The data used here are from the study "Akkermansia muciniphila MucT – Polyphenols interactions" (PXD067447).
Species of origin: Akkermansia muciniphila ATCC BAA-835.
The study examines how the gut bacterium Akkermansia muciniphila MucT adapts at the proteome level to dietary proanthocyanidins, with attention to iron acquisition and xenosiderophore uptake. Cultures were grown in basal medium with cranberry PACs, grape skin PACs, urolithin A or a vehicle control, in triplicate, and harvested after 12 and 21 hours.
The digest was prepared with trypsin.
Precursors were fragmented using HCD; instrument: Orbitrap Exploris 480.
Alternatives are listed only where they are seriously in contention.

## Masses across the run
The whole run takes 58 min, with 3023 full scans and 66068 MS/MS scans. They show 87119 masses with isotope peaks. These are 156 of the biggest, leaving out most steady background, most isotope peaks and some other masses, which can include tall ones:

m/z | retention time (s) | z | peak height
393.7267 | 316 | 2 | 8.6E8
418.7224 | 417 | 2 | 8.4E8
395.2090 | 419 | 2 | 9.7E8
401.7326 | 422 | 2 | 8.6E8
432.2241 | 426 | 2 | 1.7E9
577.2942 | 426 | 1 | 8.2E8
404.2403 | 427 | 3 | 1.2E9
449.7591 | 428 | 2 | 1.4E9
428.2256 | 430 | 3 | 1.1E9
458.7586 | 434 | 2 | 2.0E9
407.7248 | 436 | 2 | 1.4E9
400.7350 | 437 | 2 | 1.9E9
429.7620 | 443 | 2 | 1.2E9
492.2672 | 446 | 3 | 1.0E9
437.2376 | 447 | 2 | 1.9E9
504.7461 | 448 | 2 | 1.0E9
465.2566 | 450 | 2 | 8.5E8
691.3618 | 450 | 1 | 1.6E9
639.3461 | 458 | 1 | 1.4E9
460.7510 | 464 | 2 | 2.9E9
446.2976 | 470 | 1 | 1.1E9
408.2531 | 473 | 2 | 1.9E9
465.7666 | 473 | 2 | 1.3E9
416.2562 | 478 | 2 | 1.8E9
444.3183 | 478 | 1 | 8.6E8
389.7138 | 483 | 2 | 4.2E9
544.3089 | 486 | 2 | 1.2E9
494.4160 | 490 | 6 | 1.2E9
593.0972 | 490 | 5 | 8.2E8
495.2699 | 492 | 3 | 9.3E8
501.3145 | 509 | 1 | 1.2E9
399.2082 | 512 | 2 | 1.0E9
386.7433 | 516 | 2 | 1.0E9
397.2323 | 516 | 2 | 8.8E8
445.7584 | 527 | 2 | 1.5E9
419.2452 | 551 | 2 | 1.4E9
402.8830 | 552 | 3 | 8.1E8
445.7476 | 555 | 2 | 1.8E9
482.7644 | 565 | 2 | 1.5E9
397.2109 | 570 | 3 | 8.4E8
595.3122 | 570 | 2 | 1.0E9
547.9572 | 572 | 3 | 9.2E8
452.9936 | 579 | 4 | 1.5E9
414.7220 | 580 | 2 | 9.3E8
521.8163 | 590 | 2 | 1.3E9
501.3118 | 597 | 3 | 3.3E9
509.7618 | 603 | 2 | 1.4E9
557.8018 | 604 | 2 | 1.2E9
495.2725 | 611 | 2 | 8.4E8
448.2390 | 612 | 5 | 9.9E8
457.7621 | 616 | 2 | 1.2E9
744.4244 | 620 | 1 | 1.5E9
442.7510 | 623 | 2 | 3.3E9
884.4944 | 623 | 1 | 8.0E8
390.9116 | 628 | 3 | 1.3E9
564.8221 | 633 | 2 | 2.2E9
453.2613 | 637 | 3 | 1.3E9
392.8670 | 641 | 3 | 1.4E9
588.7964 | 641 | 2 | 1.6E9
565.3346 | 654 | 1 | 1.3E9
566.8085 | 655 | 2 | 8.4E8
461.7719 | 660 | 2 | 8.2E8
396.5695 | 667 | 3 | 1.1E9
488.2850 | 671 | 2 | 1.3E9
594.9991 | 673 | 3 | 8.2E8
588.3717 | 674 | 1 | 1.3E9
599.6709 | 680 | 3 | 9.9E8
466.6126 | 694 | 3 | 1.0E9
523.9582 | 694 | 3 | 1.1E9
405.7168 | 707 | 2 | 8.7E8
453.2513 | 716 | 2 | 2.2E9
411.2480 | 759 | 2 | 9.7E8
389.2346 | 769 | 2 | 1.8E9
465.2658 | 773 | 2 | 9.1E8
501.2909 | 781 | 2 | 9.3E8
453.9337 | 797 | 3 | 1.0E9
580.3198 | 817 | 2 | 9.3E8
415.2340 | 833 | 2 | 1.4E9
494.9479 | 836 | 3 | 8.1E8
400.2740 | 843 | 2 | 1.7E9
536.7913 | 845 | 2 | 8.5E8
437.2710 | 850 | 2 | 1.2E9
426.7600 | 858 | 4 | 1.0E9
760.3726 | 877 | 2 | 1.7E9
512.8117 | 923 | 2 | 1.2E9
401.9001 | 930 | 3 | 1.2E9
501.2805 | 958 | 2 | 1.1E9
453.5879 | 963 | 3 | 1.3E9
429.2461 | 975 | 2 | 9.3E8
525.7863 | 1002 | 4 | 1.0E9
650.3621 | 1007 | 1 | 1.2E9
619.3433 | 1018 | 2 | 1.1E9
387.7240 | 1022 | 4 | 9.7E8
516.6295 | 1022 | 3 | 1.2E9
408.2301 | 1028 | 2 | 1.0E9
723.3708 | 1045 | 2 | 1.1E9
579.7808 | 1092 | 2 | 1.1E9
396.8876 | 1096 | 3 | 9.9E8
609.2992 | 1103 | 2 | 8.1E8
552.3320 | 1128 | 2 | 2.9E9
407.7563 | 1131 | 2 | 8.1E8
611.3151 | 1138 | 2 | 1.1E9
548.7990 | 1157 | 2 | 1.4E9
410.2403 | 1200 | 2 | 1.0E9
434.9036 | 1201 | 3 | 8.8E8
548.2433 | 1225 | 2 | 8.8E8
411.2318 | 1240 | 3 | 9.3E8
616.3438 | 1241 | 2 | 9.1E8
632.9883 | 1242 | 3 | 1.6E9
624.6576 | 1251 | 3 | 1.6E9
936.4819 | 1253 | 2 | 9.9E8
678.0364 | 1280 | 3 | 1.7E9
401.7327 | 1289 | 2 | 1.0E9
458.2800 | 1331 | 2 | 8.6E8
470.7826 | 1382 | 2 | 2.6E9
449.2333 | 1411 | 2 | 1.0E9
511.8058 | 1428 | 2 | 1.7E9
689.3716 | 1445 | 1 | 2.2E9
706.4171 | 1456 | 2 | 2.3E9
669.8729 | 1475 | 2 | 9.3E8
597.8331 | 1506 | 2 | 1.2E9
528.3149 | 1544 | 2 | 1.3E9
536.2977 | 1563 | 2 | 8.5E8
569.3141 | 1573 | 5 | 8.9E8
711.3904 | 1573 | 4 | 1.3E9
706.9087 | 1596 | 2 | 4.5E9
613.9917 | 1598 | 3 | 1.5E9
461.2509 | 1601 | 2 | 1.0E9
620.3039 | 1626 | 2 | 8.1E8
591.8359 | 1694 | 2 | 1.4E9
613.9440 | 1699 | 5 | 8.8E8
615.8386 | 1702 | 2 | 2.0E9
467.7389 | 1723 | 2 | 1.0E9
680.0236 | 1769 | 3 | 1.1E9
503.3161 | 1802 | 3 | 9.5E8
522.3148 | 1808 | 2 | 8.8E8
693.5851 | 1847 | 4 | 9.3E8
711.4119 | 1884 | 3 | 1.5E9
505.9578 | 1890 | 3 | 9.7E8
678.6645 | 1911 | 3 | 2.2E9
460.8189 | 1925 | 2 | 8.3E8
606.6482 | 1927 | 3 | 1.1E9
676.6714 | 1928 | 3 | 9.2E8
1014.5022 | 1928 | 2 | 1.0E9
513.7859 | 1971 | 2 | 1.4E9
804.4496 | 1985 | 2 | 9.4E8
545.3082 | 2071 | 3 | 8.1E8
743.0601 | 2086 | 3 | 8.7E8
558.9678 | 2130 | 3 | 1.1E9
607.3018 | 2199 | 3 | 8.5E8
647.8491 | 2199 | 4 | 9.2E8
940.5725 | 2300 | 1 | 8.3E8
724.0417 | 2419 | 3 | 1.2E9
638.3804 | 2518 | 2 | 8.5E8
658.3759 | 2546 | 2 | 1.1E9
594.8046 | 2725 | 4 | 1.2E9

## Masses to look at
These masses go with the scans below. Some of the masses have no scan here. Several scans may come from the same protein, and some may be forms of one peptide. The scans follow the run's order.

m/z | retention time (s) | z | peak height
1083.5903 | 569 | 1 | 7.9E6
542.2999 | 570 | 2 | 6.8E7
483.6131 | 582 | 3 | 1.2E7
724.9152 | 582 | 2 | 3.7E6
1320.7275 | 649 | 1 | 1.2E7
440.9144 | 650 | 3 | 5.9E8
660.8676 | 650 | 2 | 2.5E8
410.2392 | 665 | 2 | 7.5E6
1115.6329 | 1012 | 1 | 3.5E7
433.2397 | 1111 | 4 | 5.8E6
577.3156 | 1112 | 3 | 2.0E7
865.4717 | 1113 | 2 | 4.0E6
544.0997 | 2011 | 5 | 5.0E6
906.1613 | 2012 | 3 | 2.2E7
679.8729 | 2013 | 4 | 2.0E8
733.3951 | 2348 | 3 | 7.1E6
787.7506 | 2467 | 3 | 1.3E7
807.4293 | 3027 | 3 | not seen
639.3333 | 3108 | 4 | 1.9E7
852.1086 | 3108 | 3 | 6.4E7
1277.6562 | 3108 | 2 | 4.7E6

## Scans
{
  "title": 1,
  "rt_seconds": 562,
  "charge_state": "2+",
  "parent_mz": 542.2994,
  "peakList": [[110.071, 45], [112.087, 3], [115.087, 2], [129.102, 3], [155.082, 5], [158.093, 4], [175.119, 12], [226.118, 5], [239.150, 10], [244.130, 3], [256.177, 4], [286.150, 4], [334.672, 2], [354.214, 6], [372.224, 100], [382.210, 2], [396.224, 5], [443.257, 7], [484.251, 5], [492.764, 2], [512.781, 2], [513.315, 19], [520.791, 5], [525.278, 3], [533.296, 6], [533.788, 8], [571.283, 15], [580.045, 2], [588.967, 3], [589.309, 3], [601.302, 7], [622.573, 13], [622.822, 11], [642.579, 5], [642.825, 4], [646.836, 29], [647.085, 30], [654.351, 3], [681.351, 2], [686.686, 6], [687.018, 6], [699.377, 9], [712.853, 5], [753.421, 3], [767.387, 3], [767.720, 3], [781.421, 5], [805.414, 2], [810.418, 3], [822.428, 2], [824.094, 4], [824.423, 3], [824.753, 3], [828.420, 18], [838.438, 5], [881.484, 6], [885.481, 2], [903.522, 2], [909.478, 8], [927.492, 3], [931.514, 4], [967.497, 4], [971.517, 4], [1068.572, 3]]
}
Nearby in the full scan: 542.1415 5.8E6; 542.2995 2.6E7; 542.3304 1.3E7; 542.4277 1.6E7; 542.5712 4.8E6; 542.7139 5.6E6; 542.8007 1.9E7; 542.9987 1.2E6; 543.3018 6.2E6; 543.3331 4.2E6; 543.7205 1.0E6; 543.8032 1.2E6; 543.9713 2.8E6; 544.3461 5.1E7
Peak assignments: y1 175.12, y5 513.32, y7 699.38, y8 828.42, y9^2+ 492.76, b2 256.18, b5 571.28, b6^2+ 334.67, b7 781.42, b8 838.44, b9 909.48, y1-NH3 158.09, y8-H2O 810.42, y9-NH3 967.50, y9-NH3^2+ 484.25, b2-NH3 239.15, b7-H2O^2+ 382.21, a7 753.42, a9 881.48, precursor-H2O^2+ 533.30, precursor-NH3^2+ 533.79, Imm-R-NH3 112.09
Proposed sequence: VREGEPLGAR, probability 0.99
Source protein: Large ribosomal subunit protein uL5 (rplE, B2UQM3)

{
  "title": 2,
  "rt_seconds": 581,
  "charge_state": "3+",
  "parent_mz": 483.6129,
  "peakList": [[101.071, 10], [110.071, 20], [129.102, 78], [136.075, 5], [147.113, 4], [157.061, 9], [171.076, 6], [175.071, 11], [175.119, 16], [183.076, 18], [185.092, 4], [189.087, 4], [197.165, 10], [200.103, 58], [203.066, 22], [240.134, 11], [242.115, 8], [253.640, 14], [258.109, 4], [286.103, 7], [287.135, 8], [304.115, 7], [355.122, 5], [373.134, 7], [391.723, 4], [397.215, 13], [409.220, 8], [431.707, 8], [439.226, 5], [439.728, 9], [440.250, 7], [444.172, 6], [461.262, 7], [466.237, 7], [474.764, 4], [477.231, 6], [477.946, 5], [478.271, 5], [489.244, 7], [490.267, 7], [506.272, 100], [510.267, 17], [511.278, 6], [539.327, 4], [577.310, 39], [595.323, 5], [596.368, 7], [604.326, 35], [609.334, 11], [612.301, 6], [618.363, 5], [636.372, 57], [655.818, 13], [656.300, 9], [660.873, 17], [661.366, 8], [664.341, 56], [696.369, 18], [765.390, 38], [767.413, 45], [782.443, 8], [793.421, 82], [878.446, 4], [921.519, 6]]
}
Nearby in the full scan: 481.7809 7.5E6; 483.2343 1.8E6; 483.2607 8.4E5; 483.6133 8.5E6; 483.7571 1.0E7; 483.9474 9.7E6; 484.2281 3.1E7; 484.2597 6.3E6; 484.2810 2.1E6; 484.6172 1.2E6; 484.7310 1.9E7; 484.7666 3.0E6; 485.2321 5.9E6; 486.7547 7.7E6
Peak assignments: y1 175.12, y3 409.22, y4 510.27, y5 609.33, y6 696.37, y7 793.42, y7^2+ 397.22, y8 921.52, y8^2+ 461.26, y11^2+ 604.33, y12^2+ 660.87, y11-H2O^2+ 595.32, int. TGQ 287.14, Imm-Q 101.07, Imm-Y 136.08
Proposed sequence: KITGQKPSVTYAR, probability 0.99
Source protein: Large ribosomal subunit protein uL5 (rplE, B2UQM3)

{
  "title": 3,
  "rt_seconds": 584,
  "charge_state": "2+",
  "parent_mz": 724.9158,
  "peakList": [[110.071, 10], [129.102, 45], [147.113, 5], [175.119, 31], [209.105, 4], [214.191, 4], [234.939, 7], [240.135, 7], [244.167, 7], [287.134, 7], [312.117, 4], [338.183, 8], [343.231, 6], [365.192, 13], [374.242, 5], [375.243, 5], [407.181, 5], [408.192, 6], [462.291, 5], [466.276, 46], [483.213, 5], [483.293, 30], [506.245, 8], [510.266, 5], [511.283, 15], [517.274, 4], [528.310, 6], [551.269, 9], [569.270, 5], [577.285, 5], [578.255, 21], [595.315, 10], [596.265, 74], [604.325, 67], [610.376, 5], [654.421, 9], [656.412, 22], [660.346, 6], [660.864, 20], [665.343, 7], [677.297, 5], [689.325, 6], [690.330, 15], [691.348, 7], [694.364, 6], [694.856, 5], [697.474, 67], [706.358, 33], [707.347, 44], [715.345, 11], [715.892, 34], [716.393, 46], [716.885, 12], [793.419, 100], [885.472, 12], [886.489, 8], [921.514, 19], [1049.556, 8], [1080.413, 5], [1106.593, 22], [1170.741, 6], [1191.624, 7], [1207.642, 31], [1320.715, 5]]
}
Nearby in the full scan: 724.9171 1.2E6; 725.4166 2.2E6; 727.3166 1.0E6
The same neutral mass as scan 2, at another charge and at about the same time. The peaks in common include scan 2's y1, y4, y7, y8, y11^2+ and y12^2+.
Peak assignments: y1 175.12, y4 510.27, y7 793.42, y8 921.51, y9 1049.56, y10 1106.59, y11 1207.64, y11^2+ 604.33, y12 1320.72, y12^2+ 660.86, b3 343.23, b5 528.31, b6 656.41, y11-H2O^2+ 595.32, b5-NH3 511.28, a2 214.19, precursor-NH3^2+ 716.39, int. TGQ 287.13
Proposed sequence: KITGQKPSVTYAR, probability 0.99
Source protein: Large ribosomal subunit protein uL5 (rplE, B2UQM3)

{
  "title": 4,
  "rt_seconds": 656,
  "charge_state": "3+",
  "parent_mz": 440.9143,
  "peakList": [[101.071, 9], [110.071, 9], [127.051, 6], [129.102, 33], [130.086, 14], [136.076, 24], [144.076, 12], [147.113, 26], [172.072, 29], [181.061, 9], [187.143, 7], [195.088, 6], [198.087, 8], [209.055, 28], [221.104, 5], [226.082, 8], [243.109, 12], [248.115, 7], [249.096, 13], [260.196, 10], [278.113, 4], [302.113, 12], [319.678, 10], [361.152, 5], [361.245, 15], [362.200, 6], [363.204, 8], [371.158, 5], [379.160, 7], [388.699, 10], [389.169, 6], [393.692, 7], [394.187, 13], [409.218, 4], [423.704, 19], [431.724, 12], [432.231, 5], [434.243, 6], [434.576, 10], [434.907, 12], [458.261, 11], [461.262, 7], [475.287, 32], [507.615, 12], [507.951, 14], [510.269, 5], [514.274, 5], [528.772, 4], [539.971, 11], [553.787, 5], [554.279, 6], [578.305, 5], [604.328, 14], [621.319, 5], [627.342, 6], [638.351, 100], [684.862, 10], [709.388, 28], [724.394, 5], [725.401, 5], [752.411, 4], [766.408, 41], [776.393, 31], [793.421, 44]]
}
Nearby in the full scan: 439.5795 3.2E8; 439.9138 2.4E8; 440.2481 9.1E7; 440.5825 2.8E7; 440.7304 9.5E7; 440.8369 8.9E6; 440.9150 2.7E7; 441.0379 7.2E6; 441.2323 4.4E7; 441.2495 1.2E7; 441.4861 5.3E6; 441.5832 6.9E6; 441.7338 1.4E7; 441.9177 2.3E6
Relative to scan 2, the neutral mass is about 128.10 Da lighter. The peaks in common include scan 2's y3, y4, y7, y8^2+ and y11^2+.
Peak assignments: y3 409.22, y4 510.27, y7 793.42, y8^2+ 461.26, y11^2+ 604.33, y7-NH3 776.39, y7-NH3^2+ 388.70, a2 187.14, precursor-H2O^3+ 434.91, Imm-Q 101.07, Imm-Y 136.08
Proposed sequence: ITGQKPSVTYAR, probability 0.90
Source protein: Large ribosomal subunit protein uL5 (rplE, B2UQM3)
Likely interfering peptide: NGAYNTLK [z=2] - y1 147.11, b2 172.07, b3 243.11, y2 260.20, y3 361.25, y4 475.29, y5 638.35, y6 709.39, y7 766.41

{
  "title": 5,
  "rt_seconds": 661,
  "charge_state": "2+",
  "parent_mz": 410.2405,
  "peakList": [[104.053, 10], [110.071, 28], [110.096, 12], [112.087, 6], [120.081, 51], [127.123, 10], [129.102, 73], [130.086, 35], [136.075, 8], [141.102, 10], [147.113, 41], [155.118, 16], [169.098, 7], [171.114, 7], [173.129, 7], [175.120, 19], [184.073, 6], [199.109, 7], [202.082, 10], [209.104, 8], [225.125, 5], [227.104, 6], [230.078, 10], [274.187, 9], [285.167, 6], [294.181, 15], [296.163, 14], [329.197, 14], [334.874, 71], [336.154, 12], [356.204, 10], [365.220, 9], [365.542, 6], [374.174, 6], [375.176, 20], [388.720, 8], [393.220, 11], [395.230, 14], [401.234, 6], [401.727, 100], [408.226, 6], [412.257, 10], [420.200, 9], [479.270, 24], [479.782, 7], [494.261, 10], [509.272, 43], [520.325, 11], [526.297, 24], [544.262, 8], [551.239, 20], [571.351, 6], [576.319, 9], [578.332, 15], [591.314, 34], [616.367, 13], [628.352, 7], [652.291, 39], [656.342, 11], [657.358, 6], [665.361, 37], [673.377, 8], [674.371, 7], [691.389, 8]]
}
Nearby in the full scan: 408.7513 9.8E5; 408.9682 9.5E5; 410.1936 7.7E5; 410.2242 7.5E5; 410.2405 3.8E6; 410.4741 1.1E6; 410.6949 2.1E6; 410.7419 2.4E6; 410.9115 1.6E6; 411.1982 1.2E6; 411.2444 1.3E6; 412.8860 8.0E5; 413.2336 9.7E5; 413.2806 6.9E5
Peak assignments: y1 147.11, y2 294.18, y3 408.23, y5 578.33, y6 665.36, b1 155.12, b4 412.26, b5 526.30, b6 673.38, y1-H2O 129.10, y1-NH3 130.09, b2-NH3 225.13, b4-NH3 395.23, b5-NH3 509.27, b6-NH3 656.34, a1 127.12, precursor-H2O^2+ 401.23, precursor-NH3^2+ 401.73, int. VA 171.11, Imm-F 120.08
Proposed sequence: [Delta:H(2)C(2)]-KSVANFK, probability 0.90
Source protein: Large ribosomal subunit protein uL5 (rplE, B2UQM3)

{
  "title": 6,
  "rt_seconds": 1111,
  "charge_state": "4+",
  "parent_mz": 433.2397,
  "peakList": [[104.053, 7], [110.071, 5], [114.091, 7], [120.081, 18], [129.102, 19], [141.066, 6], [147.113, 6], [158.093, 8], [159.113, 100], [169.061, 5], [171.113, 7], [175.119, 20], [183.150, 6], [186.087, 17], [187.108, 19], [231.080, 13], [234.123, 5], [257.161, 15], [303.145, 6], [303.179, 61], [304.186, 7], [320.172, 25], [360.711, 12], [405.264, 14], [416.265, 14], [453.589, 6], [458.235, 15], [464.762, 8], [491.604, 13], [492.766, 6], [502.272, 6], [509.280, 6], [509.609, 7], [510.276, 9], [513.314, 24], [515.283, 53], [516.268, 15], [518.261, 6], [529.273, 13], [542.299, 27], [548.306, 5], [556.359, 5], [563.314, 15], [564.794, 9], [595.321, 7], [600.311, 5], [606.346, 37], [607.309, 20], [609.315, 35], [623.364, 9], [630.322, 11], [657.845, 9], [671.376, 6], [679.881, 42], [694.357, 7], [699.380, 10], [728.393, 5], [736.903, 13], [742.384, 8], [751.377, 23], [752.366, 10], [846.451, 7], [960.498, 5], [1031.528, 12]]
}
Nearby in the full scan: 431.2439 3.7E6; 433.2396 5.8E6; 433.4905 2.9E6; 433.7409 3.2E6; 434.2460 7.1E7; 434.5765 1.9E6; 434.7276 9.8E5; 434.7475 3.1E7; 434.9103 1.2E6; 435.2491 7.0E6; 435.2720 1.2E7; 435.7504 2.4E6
Compared with scan 1, this peptide measures about 646.35 Da heavier. The peaks in common include scan 1's y1, y5, y7 and y9^2+. Moved by the same mass, divided by the ion's charge: scan 1's b6^2+ to 657.85 (b12^2+ here).
Peak assignments: y1 175.12, y3 303.18, y4 416.27, y5 513.31, y5^2+ 257.16, y7 699.38, y9^2+ 492.77, y10^2+ 542.30, y11^2+ 606.35, y12^2+ 679.88, y12^3+ 453.59, y13^2+ 736.90, y13^3+ 491.60, y14^3+ 515.28, y15^3+ 548.31, b2 187.11, b11^2+ 609.32, b12^2+ 657.85, y1-NH3 158.09, y13-NH3^2+ 728.39, b6-NH3 630.32, b11-H2O^2+ 600.31, a2 159.11, int. VA 171.11, int. AN 186.09, Imm-F 120.08
Proposed sequence: SVANFKVREGEPLGAR, probability 0.99
Source protein: Large ribosomal subunit protein uL5 (rplE, B2UQM3)

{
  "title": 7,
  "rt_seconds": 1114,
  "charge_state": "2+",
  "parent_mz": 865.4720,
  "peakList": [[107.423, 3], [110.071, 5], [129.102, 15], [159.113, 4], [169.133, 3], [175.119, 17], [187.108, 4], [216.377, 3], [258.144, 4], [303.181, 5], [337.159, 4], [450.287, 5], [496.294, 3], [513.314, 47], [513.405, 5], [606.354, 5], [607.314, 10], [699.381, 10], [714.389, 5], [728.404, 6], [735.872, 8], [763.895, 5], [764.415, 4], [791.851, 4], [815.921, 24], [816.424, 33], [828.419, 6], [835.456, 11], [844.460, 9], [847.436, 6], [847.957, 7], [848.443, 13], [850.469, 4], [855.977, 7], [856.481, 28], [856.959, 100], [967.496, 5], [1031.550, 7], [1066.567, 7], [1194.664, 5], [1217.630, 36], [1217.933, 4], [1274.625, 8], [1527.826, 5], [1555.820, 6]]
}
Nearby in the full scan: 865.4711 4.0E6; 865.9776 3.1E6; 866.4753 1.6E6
Same neutral mass as scan 6, in a different charge state and at about the same time. Recurring here: that scan's b2, y1, y3, y5, y7 and y11^2+.
Peak assignments: y1 175.12, y3 303.18, y5 513.31, y7 699.38, y8 828.42, y11^2+ 606.35, b2 187.11, b3 258.14, b9 1031.55, b11 1217.63, b13^2+ 714.39, b15 1555.82, y5-NH3 496.29, y9-NH3 967.50, y10-NH3 1066.57, y11-NH3 1194.66, y14-NH3^2+ 763.90, b7-H2O 728.40, a2 159.11, a15 1527.83, precursor-H2O^2+ 856.48, precursor-NH3^2+ 856.96
Proposed sequence: SVANFKVREGEPLGAR, probability 0.99
Source protein: Large ribosomal subunit protein uL5 (rplE, B2UQM3)

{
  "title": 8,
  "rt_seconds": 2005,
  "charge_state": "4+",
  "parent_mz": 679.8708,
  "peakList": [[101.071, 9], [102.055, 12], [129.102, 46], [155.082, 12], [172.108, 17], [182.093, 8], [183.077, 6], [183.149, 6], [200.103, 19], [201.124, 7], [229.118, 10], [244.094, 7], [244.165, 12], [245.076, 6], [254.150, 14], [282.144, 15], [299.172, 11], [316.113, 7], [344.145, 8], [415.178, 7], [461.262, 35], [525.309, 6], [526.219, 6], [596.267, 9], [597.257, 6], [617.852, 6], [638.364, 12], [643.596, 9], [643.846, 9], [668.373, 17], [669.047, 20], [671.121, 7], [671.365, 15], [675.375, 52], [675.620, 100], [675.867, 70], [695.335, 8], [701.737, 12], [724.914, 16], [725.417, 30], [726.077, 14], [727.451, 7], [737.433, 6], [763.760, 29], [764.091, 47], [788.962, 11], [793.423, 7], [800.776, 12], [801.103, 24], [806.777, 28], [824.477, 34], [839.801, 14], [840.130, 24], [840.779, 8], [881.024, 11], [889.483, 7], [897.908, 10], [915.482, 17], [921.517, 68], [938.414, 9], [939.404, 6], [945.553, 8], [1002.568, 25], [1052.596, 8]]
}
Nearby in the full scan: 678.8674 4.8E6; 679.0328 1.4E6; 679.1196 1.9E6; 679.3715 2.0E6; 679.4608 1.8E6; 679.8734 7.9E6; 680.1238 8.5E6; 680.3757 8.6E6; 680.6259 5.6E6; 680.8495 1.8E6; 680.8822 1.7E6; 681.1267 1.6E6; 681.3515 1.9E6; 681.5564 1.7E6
Peak assignments: y5 638.36, y6 737.43, y8 921.52, y8^2+ 461.26, y9^2+ 525.31, y11^2+ 617.85, y12^2+ 668.37, y13^2+ 724.91, y14^2+ 788.96, y16^2+ 881.02, y17^2+ 945.55, y18^2+ 1002.57, y19^3+ 701.74, y20^3+ 725.42, y21^3+ 763.76, y22^3+ 806.78, y23^3+ 839.80, b2 200.10, b3 299.17, y1-H2O 129.10, b2-H2O 182.09, b2-NH3 183.08, b3-NH3 282.14, b5-NH3 526.22, b6-H2O 596.27, b6-NH3 597.26, b7-H2O 695.34, b9-NH3 939.40, b17-H2O^2+ 889.48, a1 101.07, a2 172.11, precursor-H2O^4+ 675.38, precursor-NH3^4+ 675.62, int. VT 201.12, int. VE 229.12, int. NE 244.09, int. ED 245.08, int. EDA 316.11, int. VED 344.15, Imm-E 102.06, precursor-NH3^4+ isotope 675.87, y21^3+ isotope 764.09, y23^3+ isotope 840.13
Proposed sequence: QAVEDAVNEIAKITGQKPSVTYARK, probability 0.99
Source protein: Large ribosomal subunit protein uL5 (rplE, B2UQM3)

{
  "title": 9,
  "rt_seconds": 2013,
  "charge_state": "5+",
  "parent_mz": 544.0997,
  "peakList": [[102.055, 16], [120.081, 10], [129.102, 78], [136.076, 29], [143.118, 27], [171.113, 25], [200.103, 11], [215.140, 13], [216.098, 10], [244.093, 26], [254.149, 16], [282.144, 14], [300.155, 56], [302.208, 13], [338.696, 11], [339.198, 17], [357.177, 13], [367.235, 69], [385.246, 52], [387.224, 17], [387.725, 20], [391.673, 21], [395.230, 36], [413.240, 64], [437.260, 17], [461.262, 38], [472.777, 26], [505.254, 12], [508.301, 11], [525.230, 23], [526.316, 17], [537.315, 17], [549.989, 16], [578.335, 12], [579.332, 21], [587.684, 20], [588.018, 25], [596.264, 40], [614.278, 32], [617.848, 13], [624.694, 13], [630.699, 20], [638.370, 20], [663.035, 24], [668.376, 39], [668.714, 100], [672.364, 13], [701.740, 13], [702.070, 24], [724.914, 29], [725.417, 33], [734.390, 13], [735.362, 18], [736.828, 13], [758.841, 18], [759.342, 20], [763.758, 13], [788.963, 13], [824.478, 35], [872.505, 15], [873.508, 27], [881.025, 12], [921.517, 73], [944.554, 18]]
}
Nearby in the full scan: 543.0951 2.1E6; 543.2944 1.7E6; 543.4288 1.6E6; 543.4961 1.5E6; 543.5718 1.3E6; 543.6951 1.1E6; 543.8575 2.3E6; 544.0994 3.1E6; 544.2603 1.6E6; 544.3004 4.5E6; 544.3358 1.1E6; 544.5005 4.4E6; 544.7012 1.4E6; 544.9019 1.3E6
Same neutral mass as scan 8, at another charge and at about the same time. Recurring here: scan 8's y11^2+, y12^2+, y13^2+, y14^2+, y16^2+, y19^3+, y20^3+ and y21^3+.
Peak assignments: y4 537.32, y8 921.52, y8^2+ 461.26, y11^2+ 617.85, y12^2+ 668.38, y13^2+ 724.91, y14^2+ 788.96, y14^3+ 526.32, y15^3+ 549.99, y16^2+ 881.03, y16^3+ 587.68, y17^3+ 630.70, y18^3+ 668.71, y19^3+ 701.74, y20^3+ 725.42, y21^3+ 763.76, b2 200.10, b6 614.28, y1-H2O 129.10, y16-NH3^2+ 872.51, b3-NH3 282.14, b5-H2O 525.23, b6-H2O 596.26, int. AV-CO 143.12, int. AV 171.11, int. IT 215.14, int. NE-CO 216.10, int. NE 244.09, int. AVE 300.16, int. NEI 357.18, Imm-E 102.06, Imm-Y 136.08, y16^3+ isotope 588.02, y19^3+ isotope 702.07
Proposed sequence: QAVEDAVNEIAKITGQKPSVTYARK, probability 0.99
Source protein: Large ribosomal subunit protein uL5 (rplE, B2UQM3)

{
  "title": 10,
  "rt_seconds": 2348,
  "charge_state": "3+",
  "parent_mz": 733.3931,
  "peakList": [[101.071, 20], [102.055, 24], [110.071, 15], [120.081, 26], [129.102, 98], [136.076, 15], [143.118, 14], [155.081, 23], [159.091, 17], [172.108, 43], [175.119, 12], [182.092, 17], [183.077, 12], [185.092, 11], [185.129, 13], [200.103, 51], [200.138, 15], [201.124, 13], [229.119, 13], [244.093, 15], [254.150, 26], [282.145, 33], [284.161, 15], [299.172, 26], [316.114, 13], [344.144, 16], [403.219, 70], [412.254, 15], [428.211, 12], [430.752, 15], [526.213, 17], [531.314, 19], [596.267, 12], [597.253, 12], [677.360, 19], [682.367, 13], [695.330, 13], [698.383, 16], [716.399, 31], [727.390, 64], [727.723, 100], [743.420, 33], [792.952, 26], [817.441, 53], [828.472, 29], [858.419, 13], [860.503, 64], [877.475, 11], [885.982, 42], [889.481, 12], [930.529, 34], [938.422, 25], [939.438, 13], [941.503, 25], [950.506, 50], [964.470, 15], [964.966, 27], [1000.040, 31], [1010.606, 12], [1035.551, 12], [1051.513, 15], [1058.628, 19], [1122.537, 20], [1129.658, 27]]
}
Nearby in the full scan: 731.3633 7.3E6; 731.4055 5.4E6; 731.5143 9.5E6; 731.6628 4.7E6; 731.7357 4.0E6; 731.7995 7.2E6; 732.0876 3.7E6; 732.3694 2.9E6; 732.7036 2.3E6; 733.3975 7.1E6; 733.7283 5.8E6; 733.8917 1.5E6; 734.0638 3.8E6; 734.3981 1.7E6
Against scan 8, this peptide measures about 518.30 Da lighter. Shared peaks include scan 8's b2 and b3. Shifted by that mass, divided by the ion's charge: that scan's y8 to 403.22 (y4 here), y18^2+ to 743.42 (y14^2+ here).
Peak assignments: y4 403.22, y5 531.31, y7 716.40, y8 817.44, y9 930.53, y10 1058.63, y11 1129.66, y14^2+ 743.42, y15^2+ 792.95, y16^2+ 828.47, y17^2+ 885.98, y18^2+ 950.51, y19^2+ 1000.04, y20^2+ 1035.55, b2 200.10, b3 299.17, b4 428.21, y1-H2O 102.06, y2-H2O 201.12, y7-H2O 698.38, y17-NH3^2+ 877.48, y18-H2O^2+ 941.50, b2-H2O 182.09, b2-NH3 183.08, b3-NH3 282.15, b5-NH3 526.21, b6-H2O 596.27, b6-NH3 597.25, b7-H2O 695.33, b9-H2O 938.42, b10-H2O 1051.51, b11-H2O 1122.54, b13-H2O^2+ 682.37, b17-H2O^2+ 889.48, a1 101.07, a2 172.11, precursor-H2O^3+ 727.39, precursor-NH3^3+ 727.72, int. PS 185.09, int. IA 185.13, int. AK 200.14, int. VE 229.12, int. NE 244.09, int. PSV 284.16, int. EDA 316.11, int. VED 344.14, int. KPSV 412.25
Proposed sequence: QAVEDAVNEIAKITGQKPSVT, probability 0.99
Source protein: Large ribosomal subunit protein uL5 (rplE, B2UQM3)

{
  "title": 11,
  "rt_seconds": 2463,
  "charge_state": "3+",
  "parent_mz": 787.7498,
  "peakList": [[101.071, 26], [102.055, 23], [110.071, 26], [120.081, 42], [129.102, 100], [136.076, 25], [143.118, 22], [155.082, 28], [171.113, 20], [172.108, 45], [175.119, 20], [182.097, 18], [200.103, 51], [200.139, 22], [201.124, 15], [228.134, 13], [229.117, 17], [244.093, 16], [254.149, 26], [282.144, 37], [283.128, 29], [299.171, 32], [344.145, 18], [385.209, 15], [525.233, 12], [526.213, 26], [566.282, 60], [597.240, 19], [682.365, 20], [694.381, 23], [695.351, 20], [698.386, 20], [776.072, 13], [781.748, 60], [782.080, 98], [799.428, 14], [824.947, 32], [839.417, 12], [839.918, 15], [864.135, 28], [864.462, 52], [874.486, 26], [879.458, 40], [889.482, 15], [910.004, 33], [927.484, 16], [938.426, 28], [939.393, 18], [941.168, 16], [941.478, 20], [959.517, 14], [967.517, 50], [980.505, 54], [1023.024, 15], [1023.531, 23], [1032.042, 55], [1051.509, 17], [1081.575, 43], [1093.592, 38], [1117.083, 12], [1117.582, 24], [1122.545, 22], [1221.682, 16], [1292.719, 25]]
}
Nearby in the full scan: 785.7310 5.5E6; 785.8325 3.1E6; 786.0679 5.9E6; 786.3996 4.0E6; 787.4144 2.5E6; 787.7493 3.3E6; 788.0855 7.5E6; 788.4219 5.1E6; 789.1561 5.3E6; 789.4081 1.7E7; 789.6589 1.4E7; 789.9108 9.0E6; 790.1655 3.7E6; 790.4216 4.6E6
Relative to scan 10, the neutral mass is about 163.07 Da heavier. Shared peaks include scan 10's b2 and b3. Moved by the same mass: that scan's y4 to 566.28 (y5 here), y5 to 694.38 (y6 here), y7 to 879.46 (y8 here), y8 to 980.51 (y9 here), y9 to 1093.59 (y10 here).
Peak assignments: y2 283.13, y5 566.28, y6 694.38, y8 879.46, y9 980.51, y10 1093.59, y11 1221.68, y12 1292.72, y15^2+ 824.95, y16^2+ 874.49, y17^2+ 910.00, y18^2+ 967.52, y19^2+ 1032.04, y20^2+ 1081.58, y21^2+ 1117.08, b2 200.10, b3 299.17, y19-H2O^2+ 1023.02, y19-NH3^2+ 1023.53, b3-NH3 282.14, b5-H2O 525.23, b5-NH3 526.21, b9-H2O 938.43, b9-NH3 939.39, b10-H2O 1051.51, b11-H2O 1122.55, b13-H2O^2+ 682.37, b17-H2O^2+ 889.48, a1 101.07, a2 172.11, precursor-H2O^3+ 781.75, precursor-NH3^3+ 782.08, int. AV-CO 143.12, int. AV 171.11, int. AK 200.14, int. VT 201.12, int. VE 229.12, int. NE 244.09, int. VED 344.15, int. PSVT 385.21, Imm-E 102.06, Imm-Y 136.08, y21^2+ isotope 1117.58
Proposed sequence: QAVEDAVNEIAKITGQKPSVTY, probability 0.99
Source protein: Large ribosomal subunit protein uL5 (rplE, B2UQM3)

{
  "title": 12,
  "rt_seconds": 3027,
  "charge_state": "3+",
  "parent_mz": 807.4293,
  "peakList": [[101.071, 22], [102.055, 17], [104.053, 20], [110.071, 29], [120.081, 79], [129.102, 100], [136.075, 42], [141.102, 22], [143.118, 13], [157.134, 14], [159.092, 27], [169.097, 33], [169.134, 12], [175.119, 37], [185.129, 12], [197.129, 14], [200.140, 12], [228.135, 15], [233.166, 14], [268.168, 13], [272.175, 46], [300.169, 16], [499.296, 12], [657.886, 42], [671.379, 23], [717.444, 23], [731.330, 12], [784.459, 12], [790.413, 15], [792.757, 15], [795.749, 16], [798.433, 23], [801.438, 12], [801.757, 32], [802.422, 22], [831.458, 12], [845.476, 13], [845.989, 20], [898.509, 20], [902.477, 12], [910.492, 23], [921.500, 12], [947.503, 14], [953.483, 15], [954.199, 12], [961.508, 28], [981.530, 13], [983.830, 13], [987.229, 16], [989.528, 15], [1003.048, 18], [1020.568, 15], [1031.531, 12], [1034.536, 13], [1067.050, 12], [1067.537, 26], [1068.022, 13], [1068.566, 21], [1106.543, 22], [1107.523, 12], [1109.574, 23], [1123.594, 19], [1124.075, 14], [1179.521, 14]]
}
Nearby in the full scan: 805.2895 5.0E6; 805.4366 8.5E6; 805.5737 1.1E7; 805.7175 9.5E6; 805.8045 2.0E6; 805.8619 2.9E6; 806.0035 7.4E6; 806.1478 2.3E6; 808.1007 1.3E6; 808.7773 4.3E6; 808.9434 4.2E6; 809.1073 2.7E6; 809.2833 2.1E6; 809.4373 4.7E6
Peak assignments: y1 175.12, y4 499.30, y6 671.38, y7 784.46, y8 898.51, y11^2+ 657.89, y14^2+ 845.48, y16^2+ 1003.05, y17^2+ 1068.57, b6 731.33, b16^2+ 961.51, b18^2+ 1067.05, b19^2+ 1123.59, a2 101.07, precursor-H2O^3+ 801.44, precursor-NH3^3+ 801.76, Imm-E 102.06, Imm-M 104.05, Imm-F 120.08, Imm-W 159.09
Proposed sequence: GARMWEFLDRFINITAPNIR, probability 0.99
Source protein: Large ribosomal subunit protein uL5 (rplE, B2UQM3)

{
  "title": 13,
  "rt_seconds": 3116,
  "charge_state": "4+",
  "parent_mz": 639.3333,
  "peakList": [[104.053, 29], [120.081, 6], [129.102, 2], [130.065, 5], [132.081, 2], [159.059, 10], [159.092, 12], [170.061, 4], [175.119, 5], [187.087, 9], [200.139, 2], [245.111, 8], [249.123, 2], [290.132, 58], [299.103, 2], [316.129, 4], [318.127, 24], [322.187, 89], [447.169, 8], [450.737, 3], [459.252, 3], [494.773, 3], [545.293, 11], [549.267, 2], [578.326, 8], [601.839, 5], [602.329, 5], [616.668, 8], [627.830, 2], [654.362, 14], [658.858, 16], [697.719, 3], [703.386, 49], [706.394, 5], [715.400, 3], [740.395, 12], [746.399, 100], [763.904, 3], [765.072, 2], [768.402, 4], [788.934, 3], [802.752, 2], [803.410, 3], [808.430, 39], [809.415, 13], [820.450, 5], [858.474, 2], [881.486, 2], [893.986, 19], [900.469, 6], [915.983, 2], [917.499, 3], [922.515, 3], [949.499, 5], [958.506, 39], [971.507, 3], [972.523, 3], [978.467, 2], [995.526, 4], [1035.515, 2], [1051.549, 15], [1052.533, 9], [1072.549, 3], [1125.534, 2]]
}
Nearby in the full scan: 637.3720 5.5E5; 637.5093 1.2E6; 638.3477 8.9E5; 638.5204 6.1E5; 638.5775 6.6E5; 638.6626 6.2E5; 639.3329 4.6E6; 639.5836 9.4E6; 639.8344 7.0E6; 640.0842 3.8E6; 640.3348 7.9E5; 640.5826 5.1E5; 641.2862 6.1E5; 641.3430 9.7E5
Peak assignments: y1 175.12, y2 322.19, y5 706.39, y6 820.45, y7 917.50, y7^2+ 459.25, y8^2+ 494.77, y9^2+ 545.29, y10^2+ 601.84, y11^2+ 658.86, y12^2+ 715.40, y13^2+ 788.93, y14^3+ 578.33, y15^3+ 616.67, y16^3+ 654.36, y17^3+ 703.39, y18^3+ 746.40, y19^3+ 808.43, b2 318.13, b3 447.17, y6-NH3 803.41, y7-NH3 900.47, y7-NH3^2+ 450.74, y8-NH3 971.51, y9-NH3 1072.55, y14-NH3^2+ 858.47, y15-NH3^2+ 915.98, y16-NH3^2+ 972.52, a2 290.13, int. WE 316.13, Imm-M 104.05, Imm-F 120.08, Imm-W 159.09
Proposed sequence: MWEFLDRFINITAPNIRDFR, probability 0.99
Source protein: Large ribosomal subunit protein uL5 (rplE, B2UQM3)

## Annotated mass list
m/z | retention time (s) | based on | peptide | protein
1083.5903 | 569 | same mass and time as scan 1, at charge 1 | VREGEPLGAR | rplE
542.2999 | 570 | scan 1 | VREGEPLGAR | rplE
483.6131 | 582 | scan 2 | KITGQKPSVTYAR | rplE
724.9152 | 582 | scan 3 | KITGQKPSVTYAR | rplE
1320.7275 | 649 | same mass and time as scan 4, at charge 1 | ITGQKPSVTYAR | rplE
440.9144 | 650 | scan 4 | ITGQKPSVTYAR | rplE
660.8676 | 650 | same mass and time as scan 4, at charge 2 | ITGQKPSVTYAR | rplE
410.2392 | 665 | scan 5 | [Delta:H(2)C(2)]-KSVANFK | rplE
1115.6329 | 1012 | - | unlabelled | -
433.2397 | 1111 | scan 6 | SVANFKVREGEPLGAR | rplE
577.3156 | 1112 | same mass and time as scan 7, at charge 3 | SVANFKVREGEPLGAR | rplE
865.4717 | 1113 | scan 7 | SVANFKVREGEPLGAR | rplE
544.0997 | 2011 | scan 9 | QAVEDAVNEIAKITGQKPSVTYARK | rplE
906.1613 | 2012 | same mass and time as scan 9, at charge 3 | QAVEDAVNEIAKITGQKPSVTYARK | rplE
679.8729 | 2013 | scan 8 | QAVEDAVNEIAKITGQKPSVTYARK | rplE
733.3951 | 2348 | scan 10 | QAVEDAVNEIAKITGQKPSVT | rplE
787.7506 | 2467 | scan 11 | QAVEDAVNEIAKITGQKPSVTY | rplE
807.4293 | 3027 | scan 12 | GARMWEFLDRFINITAPNIR | rplE
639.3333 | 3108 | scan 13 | MWEFLDRFINITAPNIRDFR | rplE
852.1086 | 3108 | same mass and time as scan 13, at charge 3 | MWEFLDRFINITAPNIRDFR | rplE
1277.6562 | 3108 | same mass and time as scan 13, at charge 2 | MWEFLDRFINITAPNIRDFR | rplE

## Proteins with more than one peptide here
- Scans 1, 2, 3, 4, 5, 6, 7, 8, 9, 10, 11, 12 and 13: 10 peptides of Large ribosomal subunit protein uL5 (rplE, B2UQM3). These scans cover residues 50-90 and 95-117 of its 193 residues.